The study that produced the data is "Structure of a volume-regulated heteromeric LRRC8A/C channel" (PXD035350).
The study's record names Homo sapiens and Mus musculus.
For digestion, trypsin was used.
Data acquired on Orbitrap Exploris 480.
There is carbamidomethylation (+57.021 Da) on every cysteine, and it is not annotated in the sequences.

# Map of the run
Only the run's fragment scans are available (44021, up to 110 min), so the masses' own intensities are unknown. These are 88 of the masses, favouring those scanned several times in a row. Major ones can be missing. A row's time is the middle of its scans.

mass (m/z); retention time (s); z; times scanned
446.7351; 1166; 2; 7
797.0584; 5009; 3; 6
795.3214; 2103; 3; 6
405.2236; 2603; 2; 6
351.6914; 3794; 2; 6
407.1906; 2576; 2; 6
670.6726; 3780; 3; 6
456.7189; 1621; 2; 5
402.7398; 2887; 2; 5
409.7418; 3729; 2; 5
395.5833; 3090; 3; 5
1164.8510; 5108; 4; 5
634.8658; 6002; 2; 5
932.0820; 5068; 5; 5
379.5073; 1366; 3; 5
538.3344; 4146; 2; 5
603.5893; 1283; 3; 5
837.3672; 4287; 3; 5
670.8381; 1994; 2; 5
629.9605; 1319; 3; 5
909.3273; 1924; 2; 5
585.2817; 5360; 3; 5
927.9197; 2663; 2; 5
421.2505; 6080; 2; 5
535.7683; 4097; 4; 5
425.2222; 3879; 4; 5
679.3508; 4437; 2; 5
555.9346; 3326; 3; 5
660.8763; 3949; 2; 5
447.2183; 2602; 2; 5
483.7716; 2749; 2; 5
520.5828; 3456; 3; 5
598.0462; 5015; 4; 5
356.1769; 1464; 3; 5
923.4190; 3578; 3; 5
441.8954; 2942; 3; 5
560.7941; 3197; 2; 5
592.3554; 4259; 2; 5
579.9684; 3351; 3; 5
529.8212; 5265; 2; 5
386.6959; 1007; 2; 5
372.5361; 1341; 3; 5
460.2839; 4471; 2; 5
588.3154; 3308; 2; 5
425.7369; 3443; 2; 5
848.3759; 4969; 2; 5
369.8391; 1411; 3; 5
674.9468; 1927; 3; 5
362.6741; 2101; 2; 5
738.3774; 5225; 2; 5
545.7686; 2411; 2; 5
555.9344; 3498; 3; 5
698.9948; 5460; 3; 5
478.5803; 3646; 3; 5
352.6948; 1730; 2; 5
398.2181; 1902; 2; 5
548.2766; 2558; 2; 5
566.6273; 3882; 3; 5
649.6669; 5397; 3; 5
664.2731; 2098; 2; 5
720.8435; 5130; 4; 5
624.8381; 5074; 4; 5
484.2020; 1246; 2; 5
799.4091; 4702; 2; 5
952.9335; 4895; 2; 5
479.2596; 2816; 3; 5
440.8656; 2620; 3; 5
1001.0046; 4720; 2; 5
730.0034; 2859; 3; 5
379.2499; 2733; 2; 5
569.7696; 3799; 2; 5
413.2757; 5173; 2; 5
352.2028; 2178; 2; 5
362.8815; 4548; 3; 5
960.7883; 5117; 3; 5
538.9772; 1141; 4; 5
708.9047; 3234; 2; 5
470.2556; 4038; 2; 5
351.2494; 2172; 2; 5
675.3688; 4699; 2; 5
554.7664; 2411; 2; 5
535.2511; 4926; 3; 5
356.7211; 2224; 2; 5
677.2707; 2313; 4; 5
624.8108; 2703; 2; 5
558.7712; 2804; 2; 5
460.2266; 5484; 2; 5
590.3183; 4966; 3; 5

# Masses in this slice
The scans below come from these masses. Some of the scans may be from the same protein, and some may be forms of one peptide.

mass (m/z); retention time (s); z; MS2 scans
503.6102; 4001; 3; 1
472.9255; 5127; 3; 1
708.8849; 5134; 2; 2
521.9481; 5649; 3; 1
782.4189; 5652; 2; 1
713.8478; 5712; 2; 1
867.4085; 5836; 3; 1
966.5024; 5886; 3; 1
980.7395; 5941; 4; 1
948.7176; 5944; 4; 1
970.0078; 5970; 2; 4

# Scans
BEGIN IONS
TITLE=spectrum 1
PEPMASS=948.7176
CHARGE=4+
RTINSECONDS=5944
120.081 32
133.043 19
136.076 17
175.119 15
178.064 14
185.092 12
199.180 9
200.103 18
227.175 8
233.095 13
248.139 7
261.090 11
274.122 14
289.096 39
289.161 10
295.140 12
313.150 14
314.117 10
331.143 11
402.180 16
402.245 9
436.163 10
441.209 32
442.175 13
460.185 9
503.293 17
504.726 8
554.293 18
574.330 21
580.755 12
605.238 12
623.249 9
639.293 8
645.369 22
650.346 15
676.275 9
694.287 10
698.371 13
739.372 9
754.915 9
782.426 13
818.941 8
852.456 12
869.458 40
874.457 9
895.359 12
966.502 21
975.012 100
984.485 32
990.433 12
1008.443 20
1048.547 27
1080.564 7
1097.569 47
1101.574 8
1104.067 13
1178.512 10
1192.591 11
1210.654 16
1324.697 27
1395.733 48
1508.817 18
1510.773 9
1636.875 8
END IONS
Likeliest peptide: EMAQYASNITSVLCQFPSQQIANILDSHAATLNR
Confidence: very high, 99%
Protein: Acetyl-CoA carboxylase 1 (ACACA, Q13085)
Labelled peaks: imm. F 120.081, imm. C(cam) 133.043, imm. Y 136.076, y1 175.119, internal PS 185.092, internal IL-28 199.180, internal AQ 200.103, internal IL 227.175, a2 233.095, b2 261.090, internal LC 274.122, internal CQ 289.096, y2 289.161, internal PSQ-18 295.140, internal PSQ 313.150, b3-18 314.117, internal MAQ 331.143, internal LCQ 402.180, y3 402.245, internal CQF 436.163, internal PSQQ 441.209, b4-18 442.175, b4 460.185, y4 503.293, internal PSQQI 554.293, y5 574.330, b5-18 605.238, b5 623.249, y6 645.369, y18^3 650.346, b6-18 676.275, b6 694.287, y13^2 698.371, y14^2 754.915, y7 782.426, y15^2 818.941, y8 869.458, y16-17^2 874.457, b8 895.359, y26^3 966.502, y18^2 975.012, y9 984.485, b9-18 990.433, b9 1008.443, y19^2 1048.547, y10 1097.569, y20-17^2 1104.067, b11-18 1178.512, y21^2 1192.591, y11 1210.654, y12 1324.697, y13 1395.733, y14 1508.817, y15 1636.875

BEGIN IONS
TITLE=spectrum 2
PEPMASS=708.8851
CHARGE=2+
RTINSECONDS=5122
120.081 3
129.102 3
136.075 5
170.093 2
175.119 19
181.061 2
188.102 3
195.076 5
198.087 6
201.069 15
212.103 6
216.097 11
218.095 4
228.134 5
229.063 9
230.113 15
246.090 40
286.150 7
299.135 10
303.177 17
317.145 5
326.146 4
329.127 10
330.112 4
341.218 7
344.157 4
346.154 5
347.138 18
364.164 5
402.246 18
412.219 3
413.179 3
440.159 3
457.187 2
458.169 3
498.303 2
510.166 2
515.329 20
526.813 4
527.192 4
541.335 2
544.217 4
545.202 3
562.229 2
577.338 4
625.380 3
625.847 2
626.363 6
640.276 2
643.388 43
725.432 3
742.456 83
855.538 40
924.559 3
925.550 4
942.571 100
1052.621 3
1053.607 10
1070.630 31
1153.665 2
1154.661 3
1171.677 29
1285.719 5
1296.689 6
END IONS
Likeliest peptide: MNTQSIVQLVQR
Confidence: very high, 99%
Protein: Acetyl-CoA carboxylase 1 (ACACA, Q13085) (or a close relative)
Labelled peaks: y1 175.119, internal NT-28 188.102, internal NT-18 198.087, internal TQ-18 212.103, internal NT 216.097, a2 218.095, internal VQ 228.134, b2-17 229.063, internal TQ 230.113, b2 246.090, y2-17 286.150, internal TQS-18 299.135, y2 303.177, internal TQS 317.145, internal NTQ-18 326.146, b3-18 329.127, b3-17 330.112, internal IVQ 341.218, internal NTQ 344.157, b3 347.138, y3 402.246, b4-18 457.187, b4-17 458.169, y4-17 498.303, y4 515.329, y9-18^2 526.813, b5-18 544.217, b5-17 545.202, b5 562.229, y10-18^2 577.338, y5-17 626.363, y5 643.388, y6-17 725.432, y6 742.456, y7 855.538, y8-18 924.559, y8-17 925.550, y8 942.571, y9-18 1052.621, y9-17 1053.607, y9 1070.630, y10-18 1153.665, y10-17 1154.661, y10 1171.677, y11 1285.719

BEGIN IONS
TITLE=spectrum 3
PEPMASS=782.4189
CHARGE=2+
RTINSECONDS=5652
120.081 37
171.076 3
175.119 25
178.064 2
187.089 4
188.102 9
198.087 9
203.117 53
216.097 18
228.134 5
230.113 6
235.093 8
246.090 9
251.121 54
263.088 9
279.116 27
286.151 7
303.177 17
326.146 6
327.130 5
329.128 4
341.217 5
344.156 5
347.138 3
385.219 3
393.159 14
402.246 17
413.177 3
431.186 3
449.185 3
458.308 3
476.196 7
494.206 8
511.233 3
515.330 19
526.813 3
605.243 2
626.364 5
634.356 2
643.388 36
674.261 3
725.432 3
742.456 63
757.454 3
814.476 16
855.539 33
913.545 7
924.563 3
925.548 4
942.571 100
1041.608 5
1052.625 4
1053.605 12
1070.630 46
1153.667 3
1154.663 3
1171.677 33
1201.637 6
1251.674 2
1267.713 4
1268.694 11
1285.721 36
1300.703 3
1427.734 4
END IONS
Relative to scan 2, the neutral mass is about 147.07 Da heavier. Recurring here: scan 2's y4, y5, y6, y7, y8, y9, y10 and y11. Shifted by that mass: scan 2's b2 to 393.159 (b3 here), b3 to 494.206 (b4 here).
Likeliest peptide: FMNTQSIVQLVQR
Confidence: very high, 99%
Protein: Acetyl-CoA carboxylase 1 (ACACA, Q13085) (or a close relative)
Labelled peaks: imm. F 120.081, y1 175.119, internal NT-28 188.102, internal NT-18 198.087, internal NT 216.097, internal VQ 228.134, internal TQ 230.113, internal MN 246.090, a2 251.121, b2 279.116, y2-17 286.151, y2 303.177, internal NTQ-18 326.146, internal MNT-18 329.128, internal IVQ 341.217, internal NTQ 344.156, internal MNT 347.138, y3-17 385.219, b3 393.159, y3 402.246, internal NTQS 431.186, b4-18 476.196, b4 494.206, y4 515.330, y9-18^2 526.813, b5-17 605.243, y5-17 626.364, y11-18^2 634.356, y5 643.388, y6-17 725.432, y6 742.456, y7 855.539, y8-18 924.563, y8-17 925.548, y8 942.571, y9-18 1052.625, y9-17 1053.605, y9 1070.630, y10-18 1153.667, y10-18 M+1 1154.663, y10 1171.677, y11-18 1267.713, y11-17 1268.694, y11 1285.721

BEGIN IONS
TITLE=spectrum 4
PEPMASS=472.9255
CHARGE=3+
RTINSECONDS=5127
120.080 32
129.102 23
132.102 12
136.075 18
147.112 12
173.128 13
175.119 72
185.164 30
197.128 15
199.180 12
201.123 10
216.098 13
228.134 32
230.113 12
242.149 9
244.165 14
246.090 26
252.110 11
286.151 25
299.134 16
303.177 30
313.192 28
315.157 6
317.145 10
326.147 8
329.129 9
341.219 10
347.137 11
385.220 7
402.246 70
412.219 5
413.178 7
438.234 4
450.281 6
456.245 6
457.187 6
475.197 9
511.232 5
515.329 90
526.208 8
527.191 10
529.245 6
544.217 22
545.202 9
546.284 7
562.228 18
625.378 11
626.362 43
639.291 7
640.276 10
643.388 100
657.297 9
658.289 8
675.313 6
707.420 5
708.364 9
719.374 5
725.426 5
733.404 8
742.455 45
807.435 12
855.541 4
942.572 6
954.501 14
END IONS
The same neutral mass as scan 2, in a different charge state and at about the same time. Shared peaks include scan 2's y1, y2, y3, y4, y5, y6, y7 and y8.
Likeliest peptide: MNTQSIVQLVQR
Confidence: very high, 99%
Protein: Acetyl-CoA carboxylase 1 (ACACA, Q13085) (or a close relative)
Labelled peaks: internal SI-28 173.128, y1 175.119, internal SI 201.123, internal NT 216.098, internal VQ 228.134, internal TQ 230.113, internal QL 242.149, b2 246.090, y2-17 286.151, internal TQS-18 299.134, y2 303.177, internal TQS 317.145, b3-18 329.129, internal IVQ 341.219, b3 347.137, y3-17 385.220, y3 402.246, b4-18 457.187, b4 475.197, y4 515.329, b5-18 544.217, b5-17 545.202, b5 562.228, y5-17 626.362, y5 643.388, b6-18 657.297, b6-17 658.289, b6 675.313, y6-17 725.426, y6 742.455, y7 855.541, y8 942.572

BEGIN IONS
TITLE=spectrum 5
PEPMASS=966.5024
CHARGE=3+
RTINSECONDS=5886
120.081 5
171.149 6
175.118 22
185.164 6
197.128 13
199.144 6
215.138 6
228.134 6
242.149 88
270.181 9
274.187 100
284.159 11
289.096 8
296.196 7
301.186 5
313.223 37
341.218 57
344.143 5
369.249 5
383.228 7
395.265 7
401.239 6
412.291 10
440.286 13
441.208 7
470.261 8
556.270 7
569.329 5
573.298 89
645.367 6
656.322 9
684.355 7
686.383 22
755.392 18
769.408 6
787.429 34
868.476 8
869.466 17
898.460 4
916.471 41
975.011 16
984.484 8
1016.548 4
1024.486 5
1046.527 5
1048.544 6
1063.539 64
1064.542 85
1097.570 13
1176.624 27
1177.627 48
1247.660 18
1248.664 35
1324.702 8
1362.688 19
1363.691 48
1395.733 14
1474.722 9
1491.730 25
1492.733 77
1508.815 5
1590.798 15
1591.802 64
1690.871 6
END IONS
Against scan 1, the neutral mass is about 894.36 Da lighter. The peaks in common include scan 1's y8, y9, y10, y12, y13, y14, y18^2 and y19^2.
Likeliest peptide: ITSVLCQFPSQQIANILDSHAATLNR
Confidence: high, 90%
Protein: Acetyl-CoA carboxylase 1 (ACACA, Q13085)
Labelled peaks: imm. F 120.081, y1 175.118, b2-18 197.128, b2 215.138, b3-18 284.159, b4-18 383.228, b4 401.239, y6 645.367, y8 869.466, y18^2 975.011, y9 984.484, b9 1046.527, y19^2 1048.544, y10 1097.570, y12 1324.702, y13 1395.733, y14 1508.815

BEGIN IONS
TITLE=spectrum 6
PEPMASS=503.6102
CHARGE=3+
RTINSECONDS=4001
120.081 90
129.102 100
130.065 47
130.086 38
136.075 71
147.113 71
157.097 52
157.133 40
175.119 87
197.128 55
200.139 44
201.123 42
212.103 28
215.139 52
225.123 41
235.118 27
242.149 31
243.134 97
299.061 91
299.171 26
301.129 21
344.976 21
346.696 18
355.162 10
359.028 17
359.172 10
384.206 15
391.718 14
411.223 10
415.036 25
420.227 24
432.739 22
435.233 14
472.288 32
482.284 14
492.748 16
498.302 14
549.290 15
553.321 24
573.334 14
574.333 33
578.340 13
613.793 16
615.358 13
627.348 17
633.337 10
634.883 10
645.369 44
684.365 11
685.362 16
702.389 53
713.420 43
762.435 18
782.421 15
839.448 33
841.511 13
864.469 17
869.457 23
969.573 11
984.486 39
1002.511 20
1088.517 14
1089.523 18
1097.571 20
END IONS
Relative to scan 5, the neutral mass is about 1388.68 Da lighter. Shared peaks include scan 5's y1, y6, y8, y9 and y10.
Likeliest peptide: IANILDSHAATLNR
Confidence: very high, 99%
Protein: Acetyl-CoA carboxylase 1 (ACACA, Q13085)
Labelled peaks: a2 157.133, y1 175.119, b3 299.171, y7^2 391.718, b8^2 432.739, y8^2 435.233, y9^2 492.748, y10^2 549.290, y5 574.333, y6 645.369, y7 782.421, b8 864.469, y8 869.457, y9 984.486, y10 1097.571

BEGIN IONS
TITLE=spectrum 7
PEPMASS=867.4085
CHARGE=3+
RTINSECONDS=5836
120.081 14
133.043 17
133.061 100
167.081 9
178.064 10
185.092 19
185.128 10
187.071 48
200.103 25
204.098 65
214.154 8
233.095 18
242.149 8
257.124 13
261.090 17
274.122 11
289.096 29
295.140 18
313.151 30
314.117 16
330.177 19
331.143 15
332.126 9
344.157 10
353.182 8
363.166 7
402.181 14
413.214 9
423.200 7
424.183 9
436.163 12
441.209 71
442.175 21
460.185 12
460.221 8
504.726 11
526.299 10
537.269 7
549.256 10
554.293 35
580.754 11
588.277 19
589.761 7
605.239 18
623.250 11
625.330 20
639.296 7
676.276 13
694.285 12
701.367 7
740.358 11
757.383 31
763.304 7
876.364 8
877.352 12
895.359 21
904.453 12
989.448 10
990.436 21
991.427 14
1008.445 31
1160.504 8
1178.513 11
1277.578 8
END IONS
Against scan 1, the neutral mass is about 1191.64 Da lighter. The peaks in common include scan 1's b2, b4, b5, b6, b8 and b9. Shifted by that mass: that scan's y12 to 133.061 (y1 here), y13 to 204.098 (y2 here).
Likeliest peptide: EMAQYASNITSVLCQFPSQQIAN
Confidence: very high, 99%
Protein: Acetyl-CoA carboxylase 1 (ACACA, Q13085)
Labelled peaks: imm. F 120.081, imm. C(cam) 133.043, y1 133.061, internal PS-18 167.081, internal PS 185.092, internal IA 185.128, y2-17 187.071, internal AQ 200.103, y2 204.098, internal QI-28 214.154, a2 233.095, internal QI 242.149, internal QQ 257.124, b2 261.090, internal LC 274.122, internal CQ 289.096, internal PSQ-18 295.140, internal PSQ 313.151, b3-18 314.117, internal MAQ 331.143, b3 332.126, internal SQQ 344.157, internal AQY 363.166, internal LCQ 402.181, internal CQF 436.163, internal PSQQ 441.209, b4-18 442.175, b4 460.185, internal SVLC 460.221, internal PSQQI 554.293, b5-18 605.239, b5 623.250, internal PSQQIA 625.330, b6-18 676.276, b6 694.285, y7-17 740.358, y7 757.383, b7-18 763.304, b8-18 877.352, b8 895.359, y8 904.453, b9-18 990.436, b9 1008.445, b11-18 1178.513, b12-18 1277.578

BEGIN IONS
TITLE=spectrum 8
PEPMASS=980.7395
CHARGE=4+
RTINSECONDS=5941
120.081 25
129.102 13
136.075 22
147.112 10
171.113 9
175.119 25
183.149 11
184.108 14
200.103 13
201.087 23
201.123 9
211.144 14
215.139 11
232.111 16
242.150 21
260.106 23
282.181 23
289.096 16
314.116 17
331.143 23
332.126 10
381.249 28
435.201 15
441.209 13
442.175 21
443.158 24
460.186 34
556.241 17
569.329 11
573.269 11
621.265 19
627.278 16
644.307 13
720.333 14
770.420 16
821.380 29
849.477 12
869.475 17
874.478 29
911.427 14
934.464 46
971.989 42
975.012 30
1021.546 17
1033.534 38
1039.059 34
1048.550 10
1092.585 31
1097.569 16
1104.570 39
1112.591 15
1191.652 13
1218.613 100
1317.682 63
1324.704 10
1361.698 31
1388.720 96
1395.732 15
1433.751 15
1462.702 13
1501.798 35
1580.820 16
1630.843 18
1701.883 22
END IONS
Likeliest peptide: EMAQYASNITSVLCQFPSQQIANILDSHAATLNRK
Confidence: low, 50%
Runners-up: KEMAQYASNITSVLCQFPSQQIANILDSHAATLNR (very low, 10%)
The fragments do not clearly separate these candidates.
Labelled peaks (top candidate): imm. F 120.081, y1-18 129.102, imm. Y 136.075, y1 147.112, b3-18 314.116, b3 332.126, b4-18 442.175, b4-17 443.158, b4 460.186, y16-17^2 874.478, y19^2 1039.059

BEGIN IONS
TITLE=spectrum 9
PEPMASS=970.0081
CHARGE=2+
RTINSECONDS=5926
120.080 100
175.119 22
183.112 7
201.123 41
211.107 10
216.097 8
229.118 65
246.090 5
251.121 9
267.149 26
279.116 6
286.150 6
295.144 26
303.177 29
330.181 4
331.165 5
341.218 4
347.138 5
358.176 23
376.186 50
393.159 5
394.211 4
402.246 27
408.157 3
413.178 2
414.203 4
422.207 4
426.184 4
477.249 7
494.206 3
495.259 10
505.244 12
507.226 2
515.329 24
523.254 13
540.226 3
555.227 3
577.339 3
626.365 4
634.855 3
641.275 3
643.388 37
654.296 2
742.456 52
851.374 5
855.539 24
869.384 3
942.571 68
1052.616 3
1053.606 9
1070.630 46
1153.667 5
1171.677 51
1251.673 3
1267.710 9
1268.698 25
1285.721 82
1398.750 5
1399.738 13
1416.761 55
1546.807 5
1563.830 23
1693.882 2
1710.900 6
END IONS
Compared with scan 3, the neutral mass is about 375.18 Da heavier. The peaks in common include scan 3's y4, y5, y6, y7, y8, y9, y10 and y11. Moved by the same mass: scan 3's b2 to 654.296 (b5 here), b4 to 869.384 (b7 here).
Likeliest peptide: EVFFMNTQSIVQLVQR
Confidence: very high, 99%
Protein: Acetyl-CoA carboxylase 1 (ACACA, Q13085) (or a close relative)
Labelled peaks: imm. F 120.080, y1 175.119, a2 201.123, b2-18 211.107, internal NT 216.097, b2 229.118, internal MN 246.090, internal FM-28 251.121, internal FF-28 267.149, internal FM 279.116, y2-17 286.150, internal FF 295.144, y2 303.177, internal IVQ 341.218, internal MNT 347.138, b3-18 358.176, b3 376.186, internal FMN 393.159, internal VFF 394.211, y3 402.246, internal FFM 426.184, internal FMNT 494.206, a4 495.259, b4-18 505.244, y4 515.329, b4 523.254, internal FFMN 540.226, y10-18^2 577.339, y5-17 626.365, y11-17^2 634.855, y5 643.388, b5 654.296, y6 742.456, b7-18 851.374, y7 855.539, b7 869.384, y8 942.571, y9-18 1052.616, y9-17 1053.606, y9 1070.630, y10-18 1153.667, y10 1171.677, y11-18 1267.710, y11-17 1268.698, y11 1285.721, y12-18 1398.750, y12-17 1399.738, y12 1416.761, y13-17 1546.807, y13 1563.830, y14-17 1693.882, y14 1710.900

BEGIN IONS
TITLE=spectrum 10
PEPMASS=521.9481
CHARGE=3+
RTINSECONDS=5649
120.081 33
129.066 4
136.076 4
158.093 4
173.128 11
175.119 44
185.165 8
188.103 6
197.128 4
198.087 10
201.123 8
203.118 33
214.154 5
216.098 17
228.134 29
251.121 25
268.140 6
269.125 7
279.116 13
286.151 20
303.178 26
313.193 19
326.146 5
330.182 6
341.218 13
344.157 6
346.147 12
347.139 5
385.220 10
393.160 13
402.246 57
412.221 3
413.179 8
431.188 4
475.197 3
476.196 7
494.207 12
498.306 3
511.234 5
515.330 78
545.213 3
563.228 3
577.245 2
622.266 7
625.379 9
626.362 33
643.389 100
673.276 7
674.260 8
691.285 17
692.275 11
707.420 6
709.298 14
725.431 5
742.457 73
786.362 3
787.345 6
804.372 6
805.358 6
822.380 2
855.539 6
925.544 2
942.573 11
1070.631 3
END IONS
The same neutral mass as scan 3, at another charge and at about the same time. The peaks in common include scan 3's y2, y3, y4, y5, y6, y7, y8 and y9.
Likeliest peptide: FMNTQSIVQLVQR
Confidence: very high, 99%
Protein: Acetyl-CoA carboxylase 1 (ACACA, Q13085) (or a close relative)
Labelled peaks: imm. F 120.081, y1-17 158.093, internal SI-28 173.128, y1 175.119, internal NT-28 188.103, internal NT-18 198.087, internal SI 201.123, internal NT 216.098, internal VQ 228.134, a2 251.121, b2 279.116, y2-17 286.151, y2 303.178, internal NTQ-18 326.146, internal IVQ 341.218, internal NTQ 344.157, internal MNT 347.139, y3-17 385.220, b3 393.160, y3 402.246, internal NTQS 431.188, internal MNTQ 475.197, b4-18 476.196, b4 494.207, y4-17 498.306, y4 515.330, b5 622.266, y5-17 626.362, y5 643.389, b6-18 691.285, b6-17 692.275, b6 709.298, y6-17 725.431, y6 742.457, b7-18 804.372, b7-17 805.358, b7 822.380, y7 855.539, y8-17 925.544, y8 942.573, y9 1070.631

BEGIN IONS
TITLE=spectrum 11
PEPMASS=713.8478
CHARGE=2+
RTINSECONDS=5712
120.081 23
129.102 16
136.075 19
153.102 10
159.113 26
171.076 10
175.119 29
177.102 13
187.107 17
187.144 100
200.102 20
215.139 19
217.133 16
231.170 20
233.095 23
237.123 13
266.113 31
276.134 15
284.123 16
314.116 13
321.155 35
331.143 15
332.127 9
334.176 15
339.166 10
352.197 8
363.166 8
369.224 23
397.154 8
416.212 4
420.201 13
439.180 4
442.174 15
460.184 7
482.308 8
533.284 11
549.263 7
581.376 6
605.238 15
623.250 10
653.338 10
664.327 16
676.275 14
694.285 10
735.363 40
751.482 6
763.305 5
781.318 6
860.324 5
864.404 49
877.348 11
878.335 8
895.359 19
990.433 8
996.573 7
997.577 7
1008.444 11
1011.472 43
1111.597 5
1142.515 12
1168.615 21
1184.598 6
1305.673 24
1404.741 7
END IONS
Against scan 7, this peptide measures about 1173.52 Da lighter. Recurring here: scan 7's b3, b4, b5, b6, b8 and b9.
Likeliest peptide: EMAQYASNITSVL
Confidence: very high, 99%
Protein: Acetyl-CoA carboxylase 1 (ACACA, Q13085)
Labelled peaks: imm. Y 136.075, y2 231.170, a2 233.095, b3-18 314.116, internal MAQ 331.143, b3 332.127, internal AQY 363.166, internal SNIT 416.212, b4-18 442.174, b4 460.184, b5-18 605.238, b5 623.250, b6-18 676.275, b6 694.285, b7-18 763.305, b7 781.318, b8-18 877.348, b8-17 878.335, b8 895.359, b9-18 990.433, b9 1008.444

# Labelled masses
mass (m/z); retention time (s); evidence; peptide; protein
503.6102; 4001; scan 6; IANILDSHAATLNR; ACACA
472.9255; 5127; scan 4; MNTQSIVQLVQR; ACACA (or a close relative)
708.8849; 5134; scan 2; MNTQSIVQLVQR; ACACA (or a close relative)
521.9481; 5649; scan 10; FMNTQSIVQLVQR; ACACA (or a close relative)
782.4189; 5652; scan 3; FMNTQSIVQLVQR; ACACA (or a close relative)
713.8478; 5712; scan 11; EMAQYASNITSVL; ACACA
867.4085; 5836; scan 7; EMAQYASNITSVLCQFPSQQIAN; ACACA
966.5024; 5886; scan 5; ITSVLCQFPSQQIANILDSHAATLNR; ACACA
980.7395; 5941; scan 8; EMAQYASNITSVLCQFPSQQIANILDSHAATLNRK (only a guess); -
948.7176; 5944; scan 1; EMAQYASNITSVLCQFPSQQIANILDSHAATLNR; ACACA
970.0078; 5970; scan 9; EVFFMNTQSIVQLVQR; ACACA (or a close relative)

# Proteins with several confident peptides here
- Scans 1, 2, 3, 4, 5, 6, 7, 9, 10 and 11: 8 peptides of Acetyl-CoA carboxylase 1 (ACACA, Q13085). These scans cover residues 921-954 and 959-974 of its 2346 residues. 3 of the peptides could also come from a close relative.